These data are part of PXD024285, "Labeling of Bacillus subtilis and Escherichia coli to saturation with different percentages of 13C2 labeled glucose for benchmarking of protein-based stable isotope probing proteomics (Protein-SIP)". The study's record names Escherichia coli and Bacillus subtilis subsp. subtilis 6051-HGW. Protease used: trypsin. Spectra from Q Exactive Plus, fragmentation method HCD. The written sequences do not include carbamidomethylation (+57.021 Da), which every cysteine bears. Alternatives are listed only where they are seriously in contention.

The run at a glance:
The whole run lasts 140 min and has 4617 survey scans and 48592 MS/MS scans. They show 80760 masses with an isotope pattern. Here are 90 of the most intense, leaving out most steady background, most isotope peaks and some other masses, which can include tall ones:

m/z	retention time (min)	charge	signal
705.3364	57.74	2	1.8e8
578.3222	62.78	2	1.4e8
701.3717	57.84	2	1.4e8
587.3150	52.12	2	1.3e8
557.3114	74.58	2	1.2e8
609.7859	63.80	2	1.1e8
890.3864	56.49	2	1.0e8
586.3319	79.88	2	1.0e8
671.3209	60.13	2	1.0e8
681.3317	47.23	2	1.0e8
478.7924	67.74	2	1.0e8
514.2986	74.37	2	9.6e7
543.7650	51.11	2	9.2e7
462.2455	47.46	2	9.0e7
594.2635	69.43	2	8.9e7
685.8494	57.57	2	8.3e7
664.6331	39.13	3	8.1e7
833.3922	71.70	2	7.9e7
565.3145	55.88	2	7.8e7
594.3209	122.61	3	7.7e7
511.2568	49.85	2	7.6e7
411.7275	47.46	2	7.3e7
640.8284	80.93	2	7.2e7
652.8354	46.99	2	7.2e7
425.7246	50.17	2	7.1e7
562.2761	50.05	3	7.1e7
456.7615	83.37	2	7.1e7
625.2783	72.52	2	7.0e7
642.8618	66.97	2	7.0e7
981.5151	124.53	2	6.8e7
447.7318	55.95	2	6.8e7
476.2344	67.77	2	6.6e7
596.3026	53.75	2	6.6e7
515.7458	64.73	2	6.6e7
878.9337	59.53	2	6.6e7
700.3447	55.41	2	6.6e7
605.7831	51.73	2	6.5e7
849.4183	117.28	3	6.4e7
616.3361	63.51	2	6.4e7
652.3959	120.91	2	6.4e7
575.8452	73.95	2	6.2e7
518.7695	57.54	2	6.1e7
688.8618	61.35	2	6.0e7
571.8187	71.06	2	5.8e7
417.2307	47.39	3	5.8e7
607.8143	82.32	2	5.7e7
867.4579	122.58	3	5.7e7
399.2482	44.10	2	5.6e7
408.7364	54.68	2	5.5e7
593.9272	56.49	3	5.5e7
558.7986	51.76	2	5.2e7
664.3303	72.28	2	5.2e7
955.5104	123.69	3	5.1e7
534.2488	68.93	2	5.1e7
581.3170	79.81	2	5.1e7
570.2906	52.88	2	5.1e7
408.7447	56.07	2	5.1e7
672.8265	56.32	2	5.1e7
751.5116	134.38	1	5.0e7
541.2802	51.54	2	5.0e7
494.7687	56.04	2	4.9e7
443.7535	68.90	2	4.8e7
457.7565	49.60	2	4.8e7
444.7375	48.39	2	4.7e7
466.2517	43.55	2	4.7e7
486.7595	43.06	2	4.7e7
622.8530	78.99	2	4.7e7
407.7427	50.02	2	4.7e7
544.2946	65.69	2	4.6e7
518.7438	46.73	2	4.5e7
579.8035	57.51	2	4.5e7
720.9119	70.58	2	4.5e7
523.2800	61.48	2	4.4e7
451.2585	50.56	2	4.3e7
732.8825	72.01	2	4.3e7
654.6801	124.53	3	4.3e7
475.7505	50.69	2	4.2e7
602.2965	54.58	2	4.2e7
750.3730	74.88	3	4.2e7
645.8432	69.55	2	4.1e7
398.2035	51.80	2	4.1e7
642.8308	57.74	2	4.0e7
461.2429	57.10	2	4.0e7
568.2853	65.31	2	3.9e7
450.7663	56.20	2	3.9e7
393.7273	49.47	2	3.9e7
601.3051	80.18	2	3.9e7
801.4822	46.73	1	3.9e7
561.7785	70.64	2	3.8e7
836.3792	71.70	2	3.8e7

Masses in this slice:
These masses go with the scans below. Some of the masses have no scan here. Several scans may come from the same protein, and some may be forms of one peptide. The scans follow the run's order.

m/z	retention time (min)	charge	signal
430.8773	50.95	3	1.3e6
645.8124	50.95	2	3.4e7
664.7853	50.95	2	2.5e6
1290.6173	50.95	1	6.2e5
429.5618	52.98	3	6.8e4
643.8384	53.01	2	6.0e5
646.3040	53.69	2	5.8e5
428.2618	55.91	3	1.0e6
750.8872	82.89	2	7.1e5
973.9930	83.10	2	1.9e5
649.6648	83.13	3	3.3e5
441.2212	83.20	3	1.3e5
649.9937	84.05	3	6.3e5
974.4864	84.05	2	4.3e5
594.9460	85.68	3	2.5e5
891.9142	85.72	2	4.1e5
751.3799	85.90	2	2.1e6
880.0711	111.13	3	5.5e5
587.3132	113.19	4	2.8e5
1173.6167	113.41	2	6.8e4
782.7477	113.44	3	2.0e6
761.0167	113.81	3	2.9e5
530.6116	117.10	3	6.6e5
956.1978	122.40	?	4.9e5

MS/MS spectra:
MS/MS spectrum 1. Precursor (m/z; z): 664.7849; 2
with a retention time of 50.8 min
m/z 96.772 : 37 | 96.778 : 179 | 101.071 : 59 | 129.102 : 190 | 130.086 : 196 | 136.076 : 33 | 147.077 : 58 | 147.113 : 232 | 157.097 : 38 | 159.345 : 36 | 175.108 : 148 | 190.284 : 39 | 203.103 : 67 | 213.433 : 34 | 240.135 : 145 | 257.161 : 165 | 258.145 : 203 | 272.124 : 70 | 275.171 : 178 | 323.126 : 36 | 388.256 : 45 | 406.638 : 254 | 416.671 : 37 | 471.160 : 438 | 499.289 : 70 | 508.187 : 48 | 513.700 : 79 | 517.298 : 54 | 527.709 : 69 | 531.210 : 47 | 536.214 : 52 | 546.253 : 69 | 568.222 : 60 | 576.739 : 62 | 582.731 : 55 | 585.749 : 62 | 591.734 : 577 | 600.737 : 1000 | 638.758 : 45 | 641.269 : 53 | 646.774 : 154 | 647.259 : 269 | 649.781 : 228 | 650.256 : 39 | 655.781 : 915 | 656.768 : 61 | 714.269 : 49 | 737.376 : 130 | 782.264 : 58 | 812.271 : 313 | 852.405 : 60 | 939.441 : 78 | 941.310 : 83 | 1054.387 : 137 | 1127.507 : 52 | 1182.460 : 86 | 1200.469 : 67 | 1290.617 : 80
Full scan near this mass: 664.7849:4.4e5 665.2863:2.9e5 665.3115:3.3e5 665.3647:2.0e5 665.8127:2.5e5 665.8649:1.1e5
Annotated peaks: y1 147.11; y2 275.17; y3 388.26; y4 517.30; y10++ 585.75; b8 812.27; b9 941.31; b11 1182.46; y1-H2O 129.10; y1-NH3 130.09; y2-H2O 257.16; y2-NH3 258.15; y4-H2O 499.29; parent-H2O++ 655.78; imm(Q) 101.07
Putative peptide: ASSGLNEDEIQK plus a calcium ion in place of two protons (+37.947 Da), site not determined 0.40

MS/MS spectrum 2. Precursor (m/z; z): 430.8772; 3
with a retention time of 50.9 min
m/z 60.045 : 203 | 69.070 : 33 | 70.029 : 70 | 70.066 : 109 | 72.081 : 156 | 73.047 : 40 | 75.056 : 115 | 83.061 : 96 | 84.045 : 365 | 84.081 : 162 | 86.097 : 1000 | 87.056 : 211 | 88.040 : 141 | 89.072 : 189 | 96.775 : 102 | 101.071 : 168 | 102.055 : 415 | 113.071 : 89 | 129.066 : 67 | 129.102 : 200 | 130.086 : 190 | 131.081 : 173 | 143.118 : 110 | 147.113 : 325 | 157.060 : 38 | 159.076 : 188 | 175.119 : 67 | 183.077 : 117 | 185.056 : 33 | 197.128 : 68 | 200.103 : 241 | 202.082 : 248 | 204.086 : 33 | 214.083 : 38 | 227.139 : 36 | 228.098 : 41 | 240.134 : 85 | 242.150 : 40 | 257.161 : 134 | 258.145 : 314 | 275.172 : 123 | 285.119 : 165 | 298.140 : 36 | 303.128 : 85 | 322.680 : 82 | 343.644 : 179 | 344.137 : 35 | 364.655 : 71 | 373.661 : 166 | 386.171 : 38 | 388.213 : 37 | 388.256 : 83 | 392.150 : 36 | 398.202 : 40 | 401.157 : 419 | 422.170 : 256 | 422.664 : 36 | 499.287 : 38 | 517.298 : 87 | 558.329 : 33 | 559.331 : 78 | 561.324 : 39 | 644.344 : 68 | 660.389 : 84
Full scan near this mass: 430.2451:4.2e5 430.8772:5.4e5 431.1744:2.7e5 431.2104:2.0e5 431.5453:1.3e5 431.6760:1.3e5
Annotated peaks: y1 147.11; y2 275.17; y3 388.26; y4 517.30; b2 159.08; b4 303.13; y1-H2O 129.10; y1-NH3 130.09; y2-H2O 257.16; y2-NH3 258.15; y4-H2O 499.29; b3-H2O 228.10; b4-H2O 285.12; b5-H2O 398.20; a2 131.08; imm(S) 60.05; imm(E-H2O) 84.05; imm(K-NH3) 84.08; imm(L/I) 86.10; imm(N) 87.06; imm(D) 88.04; imm(Q) 101.07; imm(E) 102.06
Putative peptide: ASSGLNEDEIQK 0.99

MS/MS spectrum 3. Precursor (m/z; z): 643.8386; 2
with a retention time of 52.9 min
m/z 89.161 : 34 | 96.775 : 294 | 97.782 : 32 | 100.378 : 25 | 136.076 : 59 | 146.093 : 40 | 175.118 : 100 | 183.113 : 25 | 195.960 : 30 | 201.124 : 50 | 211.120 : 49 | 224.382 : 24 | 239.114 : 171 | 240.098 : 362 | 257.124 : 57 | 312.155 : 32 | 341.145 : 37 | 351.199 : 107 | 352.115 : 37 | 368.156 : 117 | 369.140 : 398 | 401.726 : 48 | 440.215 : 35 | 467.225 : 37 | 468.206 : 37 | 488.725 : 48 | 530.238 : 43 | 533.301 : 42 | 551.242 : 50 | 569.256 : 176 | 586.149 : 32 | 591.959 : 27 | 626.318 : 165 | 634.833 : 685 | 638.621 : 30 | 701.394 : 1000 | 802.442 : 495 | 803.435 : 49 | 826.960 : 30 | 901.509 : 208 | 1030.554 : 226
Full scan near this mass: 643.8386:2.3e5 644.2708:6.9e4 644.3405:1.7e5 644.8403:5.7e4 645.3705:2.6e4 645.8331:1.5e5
Annotated peaks: y1 175.12; y5 533.30; y7 701.39; y7++ 351.20; y8 802.44; y8++ 401.73; y9 901.51; y10 1030.55; b2 257.12; b2-H2O 239.11; b2-NH3 240.10; b3-H2O 368.16; b3-NH3 369.14; b4-H2O 467.23; b4-NH3 468.21; b5-NH3 569.26; parent-H2O++ 634.83; VT-H2O internal 183.11; VT internal 201.12
Putative peptide: QQEVTPAGTSIR 0.99

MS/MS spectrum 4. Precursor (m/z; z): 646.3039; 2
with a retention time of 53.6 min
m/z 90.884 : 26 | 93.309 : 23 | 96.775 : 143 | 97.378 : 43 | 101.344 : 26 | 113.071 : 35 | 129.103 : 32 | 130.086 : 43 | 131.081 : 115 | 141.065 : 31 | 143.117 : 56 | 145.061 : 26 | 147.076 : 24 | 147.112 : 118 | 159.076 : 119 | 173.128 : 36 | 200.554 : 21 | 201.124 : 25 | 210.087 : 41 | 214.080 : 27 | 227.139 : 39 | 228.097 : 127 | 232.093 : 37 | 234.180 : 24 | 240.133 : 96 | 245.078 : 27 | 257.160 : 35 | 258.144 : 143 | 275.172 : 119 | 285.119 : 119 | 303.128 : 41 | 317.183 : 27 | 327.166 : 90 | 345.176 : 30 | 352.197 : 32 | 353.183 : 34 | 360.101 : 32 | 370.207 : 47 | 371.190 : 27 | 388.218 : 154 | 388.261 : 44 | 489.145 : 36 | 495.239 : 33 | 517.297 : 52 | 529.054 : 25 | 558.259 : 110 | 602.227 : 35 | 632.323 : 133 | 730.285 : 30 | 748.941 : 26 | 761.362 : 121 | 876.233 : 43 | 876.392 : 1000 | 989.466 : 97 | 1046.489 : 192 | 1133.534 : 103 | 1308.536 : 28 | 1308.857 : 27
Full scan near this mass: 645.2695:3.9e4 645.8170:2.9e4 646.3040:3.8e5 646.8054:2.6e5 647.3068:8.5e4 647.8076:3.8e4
Relative to scan 2, the neutral mass is about 0.98 Da heavier. The peaks in common include that scan's b2, b4, y1, y2, y3 and y4.
Annotated peaks: y1 147.11; y2 275.17; y3 388.26; y4 517.30; y5 632.32; y6 761.36; y7 876.39; y8 989.47; y8++ 495.24; y9 1046.49; y10 1133.53; b2 159.08; b4 303.13; y1-H2O 129.10; y1-NH3 130.09; y2-H2O 257.16; y2-NH3 258.14; y10-H2O++ 558.26; b2-H2O 141.07; b3-H2O 228.10; b4-H2O 285.12; a2 131.08; SG internal 145.06; SSG-H2O internal 214.08; SSG internal 232.09; N[+0.9840]E internal 245.08; SSGL internal 345.18; EIQ-H2O internal 353.18; N[+0.9840]ED internal 360.10; EIQ internal 371.19; N[+0.9840]EDE internal 489.15
Putative peptide: ASSGLN[+0.9840]EDEIQK 0.99

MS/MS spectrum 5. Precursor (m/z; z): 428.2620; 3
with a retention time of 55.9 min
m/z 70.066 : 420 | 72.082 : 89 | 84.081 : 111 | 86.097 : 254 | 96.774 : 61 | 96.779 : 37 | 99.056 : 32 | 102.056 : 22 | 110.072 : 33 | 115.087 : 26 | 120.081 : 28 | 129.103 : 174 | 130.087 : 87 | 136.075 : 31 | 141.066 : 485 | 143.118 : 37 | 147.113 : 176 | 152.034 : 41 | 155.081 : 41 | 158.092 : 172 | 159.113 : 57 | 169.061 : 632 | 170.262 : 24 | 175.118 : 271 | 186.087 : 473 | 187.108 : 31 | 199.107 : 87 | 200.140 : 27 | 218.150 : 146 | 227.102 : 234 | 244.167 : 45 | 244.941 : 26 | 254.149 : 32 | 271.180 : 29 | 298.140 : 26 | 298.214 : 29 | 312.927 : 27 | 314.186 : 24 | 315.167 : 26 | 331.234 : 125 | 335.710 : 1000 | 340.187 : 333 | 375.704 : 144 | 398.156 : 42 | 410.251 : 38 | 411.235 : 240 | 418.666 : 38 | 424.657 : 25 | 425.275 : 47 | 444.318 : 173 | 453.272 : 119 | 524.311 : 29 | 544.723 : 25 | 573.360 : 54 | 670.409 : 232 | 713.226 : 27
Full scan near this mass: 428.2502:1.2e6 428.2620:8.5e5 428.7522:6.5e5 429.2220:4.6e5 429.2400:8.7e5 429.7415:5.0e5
Annotated peaks: y1 147.11; y2 218.15; y3 331.23; y4 444.32; y1-H2O 129.10; y1-NH3 130.09; y2-H2O 200.14; imm(P) 70.07; imm(K-NH3) 84.08; imm(L/I) 86.10
Putative peptide: TITGPIQQLIAK 0.70

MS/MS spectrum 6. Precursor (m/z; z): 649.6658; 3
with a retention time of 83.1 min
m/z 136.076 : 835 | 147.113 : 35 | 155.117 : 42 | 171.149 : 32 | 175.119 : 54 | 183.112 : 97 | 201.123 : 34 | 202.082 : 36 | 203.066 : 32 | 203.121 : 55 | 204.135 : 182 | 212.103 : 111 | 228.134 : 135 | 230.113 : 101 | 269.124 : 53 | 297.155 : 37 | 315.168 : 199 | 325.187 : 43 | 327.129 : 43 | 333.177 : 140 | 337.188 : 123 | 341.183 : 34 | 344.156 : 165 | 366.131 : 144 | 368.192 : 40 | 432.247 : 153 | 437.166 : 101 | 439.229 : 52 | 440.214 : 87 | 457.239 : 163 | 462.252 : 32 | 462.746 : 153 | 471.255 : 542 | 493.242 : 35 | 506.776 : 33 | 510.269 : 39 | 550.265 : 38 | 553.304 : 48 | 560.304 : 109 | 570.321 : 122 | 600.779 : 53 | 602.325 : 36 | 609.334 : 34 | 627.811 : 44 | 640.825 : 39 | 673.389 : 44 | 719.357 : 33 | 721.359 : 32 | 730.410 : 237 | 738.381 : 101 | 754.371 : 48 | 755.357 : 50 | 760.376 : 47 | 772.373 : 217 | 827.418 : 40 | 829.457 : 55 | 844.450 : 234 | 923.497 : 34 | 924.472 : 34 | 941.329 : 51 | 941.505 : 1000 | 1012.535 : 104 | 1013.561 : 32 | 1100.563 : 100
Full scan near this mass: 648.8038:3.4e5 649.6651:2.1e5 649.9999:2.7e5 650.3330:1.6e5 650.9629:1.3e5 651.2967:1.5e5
Annotated peaks: y1 147.11; y2 204.14; y3 333.18; y4 432.25; y5 560.30; y6 673.39; y7 730.41; y8 844.45; y9 941.51; y9++ 471.26; y10 1012.54; y10++ 506.78; b2 228.13; b3 315.17; b5 457.24; b6 570.32; b8 772.37; y8-NH3 827.42; y9-H2O 923.50; y9-NH3 924.47; y9-H2O++ 462.25; y9-NH3++ 462.75; b3-H2O 297.16; b4-H2O 368.19; b5-H2O 439.23; b5-NH3 440.21; b6-NH3 553.30; b8-H2O 754.37; b8-NH3 755.36; IS-H2O internal 183.11; IS internal 201.12; NS internal 202.08; SD internal 203.07; PN internal 212.10; SAA internal 230.11; PNG internal 269.12; NSAA internal 344.16; SDY internal 366.13; SDYA internal 437.17; PNGLQ internal 510.27; PNGLQV internal 609.33; imm(Y) 136.08
Putative peptide: LNSAAISDYAPNGLQVEGK 0.99

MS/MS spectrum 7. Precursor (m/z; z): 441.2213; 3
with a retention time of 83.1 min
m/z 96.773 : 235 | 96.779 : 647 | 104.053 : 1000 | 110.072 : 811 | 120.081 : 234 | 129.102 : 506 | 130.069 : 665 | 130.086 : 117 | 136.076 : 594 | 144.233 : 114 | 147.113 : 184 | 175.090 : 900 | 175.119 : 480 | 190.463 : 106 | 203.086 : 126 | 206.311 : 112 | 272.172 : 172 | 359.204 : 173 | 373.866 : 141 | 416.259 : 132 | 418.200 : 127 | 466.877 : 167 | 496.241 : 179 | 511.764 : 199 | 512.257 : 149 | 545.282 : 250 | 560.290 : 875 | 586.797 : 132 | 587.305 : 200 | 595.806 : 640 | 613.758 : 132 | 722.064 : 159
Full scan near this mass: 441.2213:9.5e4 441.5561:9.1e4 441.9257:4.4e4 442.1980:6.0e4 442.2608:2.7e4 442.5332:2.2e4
Annotated peaks: y1 147.11; y9++ 511.76; y10++ 560.29; y11++ 595.81; b2 203.09; y1-H2O 129.10; y1-NH3 130.09; y11-H2O++ 586.80; a2 175.09; imm(M) 104.05
Putative peptide: MAPPQISAEVLK, carrying a calcium ion in place of two protons (+37.947 Da) at an undetermined site 0.40

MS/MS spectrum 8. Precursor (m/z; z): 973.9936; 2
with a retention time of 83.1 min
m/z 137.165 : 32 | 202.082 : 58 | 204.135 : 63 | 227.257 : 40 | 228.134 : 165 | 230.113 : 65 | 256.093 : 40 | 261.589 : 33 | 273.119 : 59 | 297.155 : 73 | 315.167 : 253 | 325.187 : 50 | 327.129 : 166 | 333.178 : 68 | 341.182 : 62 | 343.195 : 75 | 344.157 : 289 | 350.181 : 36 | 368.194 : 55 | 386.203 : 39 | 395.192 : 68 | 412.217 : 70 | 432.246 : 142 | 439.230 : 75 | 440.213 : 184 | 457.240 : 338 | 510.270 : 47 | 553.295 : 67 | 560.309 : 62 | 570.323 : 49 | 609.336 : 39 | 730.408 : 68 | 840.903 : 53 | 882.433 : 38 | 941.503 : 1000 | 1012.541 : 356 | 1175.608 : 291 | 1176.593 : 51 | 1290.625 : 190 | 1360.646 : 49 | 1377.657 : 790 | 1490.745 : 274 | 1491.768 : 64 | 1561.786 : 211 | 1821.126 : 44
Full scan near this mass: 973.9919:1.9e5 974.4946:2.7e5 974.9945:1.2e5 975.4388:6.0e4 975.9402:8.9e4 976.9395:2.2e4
The same neutral mass as scan 6, at another charge and at about the same time. Shared peaks include that scan's b6, y2, y3, y4, y5, y7, y9 and y10.
Annotated peaks: y2 204.14; y3 333.18; y4 432.25; y5 560.31; y7 730.41; y9 941.50; y10 1012.54; y11 1175.61; y12 1290.63; y13 1377.66; y14 1490.75; y15 1561.79; b2 228.13; b3 315.17; b4 386.20; b5 457.24; b6 570.32; y13-NH3 1360.65; b3-H2O 297.16; b4-H2O 368.19; b5-H2O 439.23; b5-NH3 440.21; b6-NH3 553.30; NS internal 202.08; SAA internal 230.11; NSA internal 273.12; SAAI internal 343.20; NSAA internal 344.16; PNGLQ internal 510.27; PNGLQV internal 609.34
Putative peptide: LNSAAISDYAPNGLQVEGK 0.99

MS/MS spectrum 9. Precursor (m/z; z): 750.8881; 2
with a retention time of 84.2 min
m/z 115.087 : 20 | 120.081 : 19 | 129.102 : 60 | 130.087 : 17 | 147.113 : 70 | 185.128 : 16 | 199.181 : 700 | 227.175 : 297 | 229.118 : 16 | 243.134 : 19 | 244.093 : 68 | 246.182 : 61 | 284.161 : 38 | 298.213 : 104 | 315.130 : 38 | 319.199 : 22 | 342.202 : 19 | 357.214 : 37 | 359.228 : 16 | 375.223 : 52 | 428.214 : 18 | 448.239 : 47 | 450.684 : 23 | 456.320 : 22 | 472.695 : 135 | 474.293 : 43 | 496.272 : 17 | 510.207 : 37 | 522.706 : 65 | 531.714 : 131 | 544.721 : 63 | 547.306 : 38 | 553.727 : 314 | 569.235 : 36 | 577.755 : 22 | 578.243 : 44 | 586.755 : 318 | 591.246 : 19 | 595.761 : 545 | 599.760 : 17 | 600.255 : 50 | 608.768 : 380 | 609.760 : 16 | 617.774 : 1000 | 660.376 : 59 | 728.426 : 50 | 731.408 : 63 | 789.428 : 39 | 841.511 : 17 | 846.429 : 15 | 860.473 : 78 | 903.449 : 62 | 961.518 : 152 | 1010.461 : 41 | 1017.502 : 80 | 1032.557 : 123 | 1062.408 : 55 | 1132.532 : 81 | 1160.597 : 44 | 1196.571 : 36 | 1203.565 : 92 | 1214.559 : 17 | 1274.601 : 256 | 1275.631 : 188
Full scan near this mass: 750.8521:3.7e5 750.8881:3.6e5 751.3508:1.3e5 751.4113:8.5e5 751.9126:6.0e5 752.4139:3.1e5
Annotated peaks: y1 147.11; y2 246.18; y3 375.22; y4 474.29; y5 660.38; y6 731.41; y7 846.43; y8 903.45; y9 1017.50; y10 1132.53; y11 1203.57; y12 1274.60; b2 227.18; b3 298.21; y1-H2O 129.10; y1-NH3 130.09; y3-H2O 357.21; b10-NH3 1010.46; a2 199.18; GDA internal 244.09
Putative peptide: IIAADNGDAWVEVK 0.99
Likely also present: LIDQATAEIVETAK/2 at m/z 751.41, with y3 319.20; b3 342.20; y4 448.24; y5 547.31; y8 860.47; y9 961.52; y10 1032.56

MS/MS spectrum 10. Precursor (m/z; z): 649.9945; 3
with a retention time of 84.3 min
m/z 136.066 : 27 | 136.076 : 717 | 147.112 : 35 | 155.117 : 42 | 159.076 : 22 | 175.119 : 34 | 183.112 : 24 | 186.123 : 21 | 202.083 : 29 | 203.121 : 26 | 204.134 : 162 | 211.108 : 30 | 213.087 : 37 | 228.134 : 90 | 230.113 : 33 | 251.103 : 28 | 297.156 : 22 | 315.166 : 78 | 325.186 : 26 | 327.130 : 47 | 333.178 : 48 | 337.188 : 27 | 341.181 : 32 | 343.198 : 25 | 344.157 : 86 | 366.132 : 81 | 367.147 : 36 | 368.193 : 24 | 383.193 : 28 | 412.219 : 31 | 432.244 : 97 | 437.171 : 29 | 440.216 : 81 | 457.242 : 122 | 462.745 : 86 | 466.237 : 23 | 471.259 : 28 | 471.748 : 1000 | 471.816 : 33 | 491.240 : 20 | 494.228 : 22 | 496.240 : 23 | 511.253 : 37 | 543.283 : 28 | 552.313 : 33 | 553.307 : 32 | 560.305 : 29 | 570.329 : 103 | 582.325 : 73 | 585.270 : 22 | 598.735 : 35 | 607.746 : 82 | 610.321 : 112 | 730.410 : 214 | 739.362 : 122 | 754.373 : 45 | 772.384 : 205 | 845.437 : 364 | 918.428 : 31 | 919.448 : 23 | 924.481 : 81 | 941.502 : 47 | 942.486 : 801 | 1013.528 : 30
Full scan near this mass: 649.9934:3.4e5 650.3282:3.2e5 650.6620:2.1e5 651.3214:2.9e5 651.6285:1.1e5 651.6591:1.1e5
Relative to scan 6, the neutral mass is about 0.99 Da heavier. The peaks in common include scan 6's b6, b8, y1, y2, y3, y4, y5 and y7. Shifted by that mass, divided by the ion's charge: scan 6's y8 to 845.44, y9 to 942.49, y9++ to 471.75, y10 to 1013.53.
Annotated peaks: y1 147.11; y2 204.13; y3 333.18; y4 432.24; y5 560.31; y7 730.41; y8 845.44; y9 942.49; y9++ 471.75; y10 1013.53; b2 228.13; b3 315.17; b5 457.24; b6 570.33; b8 772.38; y2-H2O 186.12; y5-NH3 543.28; y9-H2O 924.48; y9-H2O++ 462.75; b2-NH3 211.11; b3-H2O 297.16; b4-H2O 368.19; b5-NH3 440.22; b6-H2O 552.31; b8-H2O 754.37; b9-NH3 918.43; SA internal 159.08; NS internal 202.08; PN[+0.9840] internal 213.09; SAA internal 230.11; SAAI internal 343.20; NSAA internal 344.16; SDY internal 366.13; PN[+0.9840]GL internal 383.19; PN[+0.9840]GLQ internal 511.25; PN[+0.9840]GLQV internal 610.32; imm(Y) 136.08
Putative peptide: LNSAAISDYAPN[+0.9840]GLQVEGK 0.99

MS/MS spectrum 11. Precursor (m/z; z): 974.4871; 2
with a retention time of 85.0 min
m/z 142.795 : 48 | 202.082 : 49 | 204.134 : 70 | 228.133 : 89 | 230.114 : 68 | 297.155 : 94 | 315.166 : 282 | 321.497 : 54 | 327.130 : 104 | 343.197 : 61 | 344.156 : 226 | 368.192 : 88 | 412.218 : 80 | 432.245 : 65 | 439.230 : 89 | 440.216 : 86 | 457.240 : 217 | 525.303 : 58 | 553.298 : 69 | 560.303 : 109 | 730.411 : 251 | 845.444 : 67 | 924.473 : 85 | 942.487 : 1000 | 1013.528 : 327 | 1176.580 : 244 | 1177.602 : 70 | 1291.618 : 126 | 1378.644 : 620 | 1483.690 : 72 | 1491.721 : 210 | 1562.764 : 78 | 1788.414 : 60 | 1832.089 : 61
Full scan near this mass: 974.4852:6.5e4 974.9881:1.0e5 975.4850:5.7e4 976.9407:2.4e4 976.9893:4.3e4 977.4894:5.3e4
Same neutral mass as scan 10, at another charge. Recurring here: scan 10's b5, y2, y4, y5, y7, y8, y9 and y10.
Annotated peaks: y2 204.13; y4 432.25; y5 560.30; y7 730.41; y8 845.44; y9 942.49; y10 1013.53; y11 1176.58; y12 1291.62; y13 1378.64; y14 1491.72; y15 1562.76; b2 228.13; b3 315.17; b5 457.24; y9-H2O 924.47; b3-H2O 297.16; b4-H2O 368.19; b5-H2O 439.23; b5-NH3 440.22; b6-NH3 553.30; NS internal 202.08; SAA internal 230.11; SAAI internal 343.20; NSAA internal 344.16
Putative peptide: LNSAAISDYAPN[+0.9840]GLQVEGK 0.98

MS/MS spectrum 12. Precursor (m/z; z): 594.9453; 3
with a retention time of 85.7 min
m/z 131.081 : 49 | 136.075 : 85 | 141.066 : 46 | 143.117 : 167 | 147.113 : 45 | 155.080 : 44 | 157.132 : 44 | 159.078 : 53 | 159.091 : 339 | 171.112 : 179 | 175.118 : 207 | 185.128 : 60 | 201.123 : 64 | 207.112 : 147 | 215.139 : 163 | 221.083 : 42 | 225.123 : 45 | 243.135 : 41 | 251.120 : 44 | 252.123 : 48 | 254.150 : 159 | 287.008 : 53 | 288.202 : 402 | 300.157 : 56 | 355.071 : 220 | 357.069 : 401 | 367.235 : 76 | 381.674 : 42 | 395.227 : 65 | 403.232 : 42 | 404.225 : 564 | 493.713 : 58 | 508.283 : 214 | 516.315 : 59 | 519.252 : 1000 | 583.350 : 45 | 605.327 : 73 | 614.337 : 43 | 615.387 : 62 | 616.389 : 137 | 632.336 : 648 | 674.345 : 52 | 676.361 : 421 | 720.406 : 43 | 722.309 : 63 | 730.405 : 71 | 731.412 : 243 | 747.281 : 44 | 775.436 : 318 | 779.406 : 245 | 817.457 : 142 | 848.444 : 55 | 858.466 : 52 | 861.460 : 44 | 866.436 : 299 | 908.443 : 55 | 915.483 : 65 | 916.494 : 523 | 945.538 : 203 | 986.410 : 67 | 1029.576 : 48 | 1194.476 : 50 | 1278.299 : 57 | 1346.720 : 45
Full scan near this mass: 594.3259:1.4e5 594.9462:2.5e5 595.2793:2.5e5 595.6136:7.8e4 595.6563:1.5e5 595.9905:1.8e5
Annotated peaks: y1 175.12; y4 404.23; y5 519.25; y6 632.34; y7 779.41; y8 866.44; b2 171.11; b10-H2O 986.41; a2 143.12; imm(W) 159.09
Putative peptide: VAWCTGGGQSFIDSAAR 0.90
Likely also present: GTLGQDVIDIR/2 at m/z 593.82, with b2 159.08; y2 288.20; y3 403.23; y4 516.32; y5 615.39; y6 730.41; y7 858.47; y8 915.48

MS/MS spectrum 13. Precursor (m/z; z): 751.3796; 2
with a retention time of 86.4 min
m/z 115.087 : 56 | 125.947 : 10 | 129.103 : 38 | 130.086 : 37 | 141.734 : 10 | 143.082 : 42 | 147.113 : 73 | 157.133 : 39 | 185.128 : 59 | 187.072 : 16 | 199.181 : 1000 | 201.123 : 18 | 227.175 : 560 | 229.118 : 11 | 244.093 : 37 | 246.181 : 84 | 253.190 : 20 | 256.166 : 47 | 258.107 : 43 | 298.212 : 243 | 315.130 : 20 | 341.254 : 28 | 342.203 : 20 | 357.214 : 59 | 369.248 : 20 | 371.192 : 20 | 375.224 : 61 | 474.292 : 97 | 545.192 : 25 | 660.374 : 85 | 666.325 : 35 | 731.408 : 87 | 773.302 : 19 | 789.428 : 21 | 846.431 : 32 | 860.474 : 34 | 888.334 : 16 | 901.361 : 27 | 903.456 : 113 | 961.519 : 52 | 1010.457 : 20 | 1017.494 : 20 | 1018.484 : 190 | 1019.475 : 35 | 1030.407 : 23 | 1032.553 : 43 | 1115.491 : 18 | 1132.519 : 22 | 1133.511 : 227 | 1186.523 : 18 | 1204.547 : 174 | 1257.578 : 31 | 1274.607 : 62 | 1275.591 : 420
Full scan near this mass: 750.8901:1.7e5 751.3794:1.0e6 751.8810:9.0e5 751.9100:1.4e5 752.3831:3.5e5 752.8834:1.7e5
Against scan 9, the neutral mass is about 0.98 Da heavier. The peaks in common include scan 9's y1, y2, y3, y4, y5, y6, y7 and y8. Shifted by that mass: that scan's y9 to 1018.48, y10 to 1133.51, y11 to 1204.55, y12 to 1275.59.
Annotated peaks: y1 147.11; y2 246.18; y3 375.22; y4 474.29; y5 660.37; y6 731.41; y7 846.43; y8 903.46; y9 1018.48; y10 1133.51; y11 1204.55; y12 1275.59; b2 227.18; b3 298.21; b4 369.25; y1-H2O 129.10; y1-NH3 130.09; y3-H2O 357.21; y10-H2O 1115.49; y12-H2O 1257.58; b10-H2O 1010.46; a2 199.18; a4 341.25; AA-CO internal 115.09; AA internal 143.08; IA-CO internal 157.13; IA internal 185.13; AD internal 187.07; VE-CO internal 201.12; VE internal 229.12; GDA internal 244.09; IAA internal 256.17; AAD internal 258.11; IAAD internal 371.19
Putative peptide: IIAADN[+0.9840]GDAWVEVK 0.99

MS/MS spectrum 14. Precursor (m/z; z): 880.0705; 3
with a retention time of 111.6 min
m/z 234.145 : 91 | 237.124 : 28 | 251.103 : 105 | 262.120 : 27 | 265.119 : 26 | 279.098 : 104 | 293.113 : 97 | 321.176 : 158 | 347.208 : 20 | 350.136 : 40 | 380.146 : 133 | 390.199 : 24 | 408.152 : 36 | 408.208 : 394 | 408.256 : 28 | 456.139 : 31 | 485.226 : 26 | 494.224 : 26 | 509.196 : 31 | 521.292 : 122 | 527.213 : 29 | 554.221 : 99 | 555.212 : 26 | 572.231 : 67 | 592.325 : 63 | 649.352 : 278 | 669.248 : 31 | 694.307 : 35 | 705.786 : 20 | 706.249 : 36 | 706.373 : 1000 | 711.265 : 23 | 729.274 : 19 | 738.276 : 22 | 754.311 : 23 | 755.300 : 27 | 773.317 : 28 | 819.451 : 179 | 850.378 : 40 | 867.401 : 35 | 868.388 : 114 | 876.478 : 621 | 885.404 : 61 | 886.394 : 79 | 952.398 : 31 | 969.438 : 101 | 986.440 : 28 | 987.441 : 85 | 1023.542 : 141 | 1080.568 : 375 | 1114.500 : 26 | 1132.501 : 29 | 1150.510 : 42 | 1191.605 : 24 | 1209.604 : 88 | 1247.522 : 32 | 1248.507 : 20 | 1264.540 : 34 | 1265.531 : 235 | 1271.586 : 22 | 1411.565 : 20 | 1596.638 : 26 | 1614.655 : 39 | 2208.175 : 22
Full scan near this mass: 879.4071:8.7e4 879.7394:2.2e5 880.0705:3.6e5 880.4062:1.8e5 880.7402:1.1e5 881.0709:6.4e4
Annotated peaks: -
Putative peptide: not identified

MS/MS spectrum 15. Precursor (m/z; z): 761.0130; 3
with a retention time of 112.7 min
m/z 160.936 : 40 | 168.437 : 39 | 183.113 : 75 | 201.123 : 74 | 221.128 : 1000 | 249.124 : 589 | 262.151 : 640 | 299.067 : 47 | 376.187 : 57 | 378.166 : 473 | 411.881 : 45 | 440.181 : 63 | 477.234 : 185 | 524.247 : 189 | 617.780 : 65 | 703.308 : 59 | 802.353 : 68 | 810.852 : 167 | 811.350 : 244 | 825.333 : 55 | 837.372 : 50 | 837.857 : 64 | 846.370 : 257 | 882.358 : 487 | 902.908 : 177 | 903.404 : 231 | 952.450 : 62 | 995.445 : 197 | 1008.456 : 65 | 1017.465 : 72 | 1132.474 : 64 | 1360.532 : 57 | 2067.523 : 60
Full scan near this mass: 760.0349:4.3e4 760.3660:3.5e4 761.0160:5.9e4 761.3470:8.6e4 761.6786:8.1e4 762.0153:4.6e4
Annotated peaks: y2 262.15; y4 524.25; y7 825.33; y8 882.36; y9 995.45; y13++ 703.31; y15++ 810.85; y16++ 846.37; y17++ 902.91; y18++ 952.45; b2 249.12; b3 378.17; b4 477.23; y16-H2O++ 837.37; y16-NH3++ 837.86; y19-NH3++ 1008.46; a2 221.13; FEV internal 376.19; y15++ isotope 811.35; y17++ isotope 903.40
Putative peptide: TFEVLATNGDTHLGGEDFDSR 0.90

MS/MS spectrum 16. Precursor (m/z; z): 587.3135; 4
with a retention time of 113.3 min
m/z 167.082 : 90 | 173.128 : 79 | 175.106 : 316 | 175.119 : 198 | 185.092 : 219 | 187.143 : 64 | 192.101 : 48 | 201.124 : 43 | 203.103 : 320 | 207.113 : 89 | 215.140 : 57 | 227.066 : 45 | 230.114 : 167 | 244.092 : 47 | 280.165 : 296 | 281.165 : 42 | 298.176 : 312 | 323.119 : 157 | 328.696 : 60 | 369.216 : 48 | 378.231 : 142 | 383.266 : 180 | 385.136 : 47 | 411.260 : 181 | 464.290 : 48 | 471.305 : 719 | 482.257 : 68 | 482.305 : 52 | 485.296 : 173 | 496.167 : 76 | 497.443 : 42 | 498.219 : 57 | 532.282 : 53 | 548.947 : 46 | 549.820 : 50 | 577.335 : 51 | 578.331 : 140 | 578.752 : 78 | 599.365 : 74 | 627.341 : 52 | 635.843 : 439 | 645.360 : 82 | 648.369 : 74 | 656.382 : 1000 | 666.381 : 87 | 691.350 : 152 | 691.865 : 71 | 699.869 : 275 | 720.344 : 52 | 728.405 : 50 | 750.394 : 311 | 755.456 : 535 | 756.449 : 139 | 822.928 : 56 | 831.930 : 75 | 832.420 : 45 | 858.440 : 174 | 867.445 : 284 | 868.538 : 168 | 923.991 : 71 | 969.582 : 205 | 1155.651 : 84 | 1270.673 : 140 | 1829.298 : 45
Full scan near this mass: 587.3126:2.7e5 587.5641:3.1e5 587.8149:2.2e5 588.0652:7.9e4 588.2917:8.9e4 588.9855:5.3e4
Annotated peaks: y1 175.12; y4 471.31; y5 599.37; y6 656.38; y6++ 328.70; y7 755.46; y7++ 378.23; y8 868.54; y9 969.58; y9++ 485.30; y10++ 549.82; y11 1155.65; y11++ 578.33; y12 1270.67; y12++ 635.84; y13++ 699.87; y14++ 750.39; y15++ 831.93; y16++ 867.45; y17++ 923.99; b2 203.10; y13-NH3++ 691.35; y15-H2O++ 822.93; y16-H2O++ 858.44; b2-H2O 185.09; b5-H2O 482.26; b7-H2O 666.38; a2 175.11; SI-CO internal 173.13; TL-CO internal 187.14; SI internal 201.12; TL internal 215.14; TQ internal 230.11; QD internal 244.09; PSI-H2O internal 280.17; PSI internal 298.18; PSII internal 411.26; PSIIAY internal 645.36
Putative peptide: TTPSIIAYTQDGETLVGQPAKR 0.99

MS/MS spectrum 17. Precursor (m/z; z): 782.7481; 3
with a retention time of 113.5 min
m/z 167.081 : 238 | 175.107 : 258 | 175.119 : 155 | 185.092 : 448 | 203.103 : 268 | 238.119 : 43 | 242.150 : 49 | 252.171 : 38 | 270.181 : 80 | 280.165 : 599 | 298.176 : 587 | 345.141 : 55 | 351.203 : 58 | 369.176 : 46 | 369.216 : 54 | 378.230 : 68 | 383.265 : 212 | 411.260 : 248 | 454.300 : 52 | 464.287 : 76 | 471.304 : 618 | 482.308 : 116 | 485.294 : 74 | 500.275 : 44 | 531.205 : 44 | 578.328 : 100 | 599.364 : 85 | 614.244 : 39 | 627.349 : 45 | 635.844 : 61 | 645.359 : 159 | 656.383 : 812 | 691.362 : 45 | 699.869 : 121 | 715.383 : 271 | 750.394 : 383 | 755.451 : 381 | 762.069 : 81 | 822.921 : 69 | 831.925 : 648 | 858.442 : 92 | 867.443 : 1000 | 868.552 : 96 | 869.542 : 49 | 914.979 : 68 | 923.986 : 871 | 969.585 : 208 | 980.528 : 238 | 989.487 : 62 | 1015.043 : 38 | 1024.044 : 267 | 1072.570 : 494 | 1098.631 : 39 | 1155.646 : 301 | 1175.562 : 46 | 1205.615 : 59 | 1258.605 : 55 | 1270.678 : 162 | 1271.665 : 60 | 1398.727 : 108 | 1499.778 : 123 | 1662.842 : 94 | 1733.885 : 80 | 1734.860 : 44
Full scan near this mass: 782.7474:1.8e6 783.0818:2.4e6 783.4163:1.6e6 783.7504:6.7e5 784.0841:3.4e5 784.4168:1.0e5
Same neutral mass as scan 16, at another charge and at about the same time. Recurring here: that scan's y11++, y12, y12++, y13++, y14++, y15++, y16++ and y17++.
Annotated peaks: y1 175.12; y4 471.30; y5 599.36; y6 656.38; y7 755.45; y7++ 378.23; y9 969.59; y9++ 485.29; y10 1098.63; y11 1155.65; y11++ 578.33; y12 1270.68; y12++ 635.84; y13 1398.73; y13++ 699.87; y14 1499.78; y14++ 750.39; y15 1662.84; y15++ 831.93; y16 1733.89; y16++ 867.44; y17++ 923.99; y18++ 980.53; y19++ 1024.04; y20++ 1072.57; y20+++ 715.38; b2 203.10; b5 500.28; y13-NH3++ 691.36; y15-H2O++ 822.92; y16-H2O++ 858.44; y17-H2O++ 914.98; y19-H2O++ 1015.04; b2-H2O 185.09; b4-H2O 369.18; a2 175.11; LVG internal 270.18; PSI-H2O internal 280.17; PSI internal 298.18; TQD internal 345.14; PSII internal 411.26; PSIIAY internal 645.36
Putative peptide: TTPSIIAYTQDGETLVGQPAKR 0.99

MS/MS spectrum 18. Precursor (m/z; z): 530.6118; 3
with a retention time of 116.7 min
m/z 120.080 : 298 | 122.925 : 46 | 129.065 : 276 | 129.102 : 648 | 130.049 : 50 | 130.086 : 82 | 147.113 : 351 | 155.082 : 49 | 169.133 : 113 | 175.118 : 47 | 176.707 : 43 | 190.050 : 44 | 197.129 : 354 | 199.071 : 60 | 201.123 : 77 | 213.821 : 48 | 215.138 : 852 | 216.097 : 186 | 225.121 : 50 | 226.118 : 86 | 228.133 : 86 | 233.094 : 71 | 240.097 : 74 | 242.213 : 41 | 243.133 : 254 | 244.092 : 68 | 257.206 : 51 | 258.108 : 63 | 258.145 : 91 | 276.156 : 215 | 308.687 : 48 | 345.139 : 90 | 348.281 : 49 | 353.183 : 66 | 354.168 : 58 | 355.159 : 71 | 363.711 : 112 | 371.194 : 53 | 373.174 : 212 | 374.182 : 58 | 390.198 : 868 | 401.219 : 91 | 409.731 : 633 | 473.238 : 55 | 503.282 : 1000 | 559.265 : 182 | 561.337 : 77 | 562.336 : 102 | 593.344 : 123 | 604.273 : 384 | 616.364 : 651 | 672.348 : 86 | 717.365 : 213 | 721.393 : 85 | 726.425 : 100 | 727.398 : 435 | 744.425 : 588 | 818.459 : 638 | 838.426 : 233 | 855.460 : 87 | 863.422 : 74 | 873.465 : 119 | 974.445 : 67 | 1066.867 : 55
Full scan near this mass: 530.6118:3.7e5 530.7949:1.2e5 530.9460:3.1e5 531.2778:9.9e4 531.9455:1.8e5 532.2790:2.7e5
Annotated peaks: y1 147.11; y2 276.16; y3 390.20; y4 503.28; y5 616.36; y5++ 308.69; y6 744.43; y7 873.47; b3 374.18; b5 604.27; b6 717.37; y1-H2O 129.10; y1-NH3 130.09; y2-H2O 258.15; y3-NH3 373.17; y6-NH3 727.40; y6-H2O++ 363.71; y7-H2O 855.46; EL-CO internal 215.14; NT internal 216.10; EL-H2O internal 225.12; IN internal 228.13; EQ-H2O internal 240.10; EL internal 243.13; NE internal 244.09; EQ internal 258.11; NTE internal 345.14; LEQ-H2O internal 353.18; LEQ internal 371.19; KNTE internal 473.24
Putative peptide: MKNTELEQLINEK 0.99

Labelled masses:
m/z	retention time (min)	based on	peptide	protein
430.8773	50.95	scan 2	ASSGLNEDEIQK	dnaK
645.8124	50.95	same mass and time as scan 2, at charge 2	ASSGLNEDEIQK	dnaK
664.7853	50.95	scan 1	ASSGLNEDEIQK with a calcium ion in place of two protons (+37.947 Da); the site is not settled (only a guess)	dnaK, if the peptide is right
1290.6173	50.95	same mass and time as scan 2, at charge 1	ASSGLNEDEIQK	dnaK
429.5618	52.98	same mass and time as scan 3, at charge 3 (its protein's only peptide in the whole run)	QQEVTPAGTSIR	yhhM (rests on one peptide)
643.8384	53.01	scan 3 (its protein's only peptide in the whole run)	QQEVTPAGTSIR	yhhM (rests on one peptide)
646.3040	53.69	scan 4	ASSGLN[+0.9840]EDEIQK	dnaK
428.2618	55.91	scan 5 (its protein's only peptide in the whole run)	TITGPIQQLIAK (uncertain)	a variant or close relative of mcpC, if the peptide is right (rests on one peptide)
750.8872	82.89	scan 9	IIAADNGDAWVEVK	dnaK
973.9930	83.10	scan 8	LNSAAISDYAPNGLQVEGK	ybgI
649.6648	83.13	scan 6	LNSAAISDYAPNGLQVEGK	ybgI
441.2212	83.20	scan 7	MAPPQISAEVLK and a calcium ion in place of two protons (+37.947 Da), position not fixed by the fragments (only a guess)	dnaK, if the peptide is right
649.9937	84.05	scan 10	LNSAAISDYAPN[+0.9840]GLQVEGK	ybgI
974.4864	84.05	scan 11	LNSAAISDYAPN[+0.9840]GLQVEGK	ybgI
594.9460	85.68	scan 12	VAWCTGGGQSFIDSAAR	ybgI
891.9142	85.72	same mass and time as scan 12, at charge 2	VAWCTGGGQSFIDSAAR	ybgI
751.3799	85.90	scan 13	IIAADN[+0.9840]GDAWVEVK	dnaK
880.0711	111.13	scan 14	no label	-
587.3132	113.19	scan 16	TTPSIIAYTQDGETLVGQPAKR	dnaK
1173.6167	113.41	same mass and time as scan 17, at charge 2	TTPSIIAYTQDGETLVGQPAKR	dnaK
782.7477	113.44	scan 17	TTPSIIAYTQDGETLVGQPAKR	dnaK
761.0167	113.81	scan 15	TFEVLATNGDTHLGGEDFDSR	dnaK
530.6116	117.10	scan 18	MKNTELEQLINEK	ybgI
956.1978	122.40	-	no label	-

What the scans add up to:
- Scans 2, 4, 9, 13, 15, 16 and 17: 4 peptides of Chaperone protein DnaK (dnaK, P0A6Z0). These scans cover residues 35-56, 93-106, 215-235 and 503-514 of its 638 residues. Scans 1 and 7 may belong here too.
- Scans 6, 8, 10, 11, 12 and 18: 3 peptides of GTP cyclohydrolase 1 type 2 homolog (ybgI, P0AFP8). These scans cover residues 1-32 and 168-184 of its 247 residues.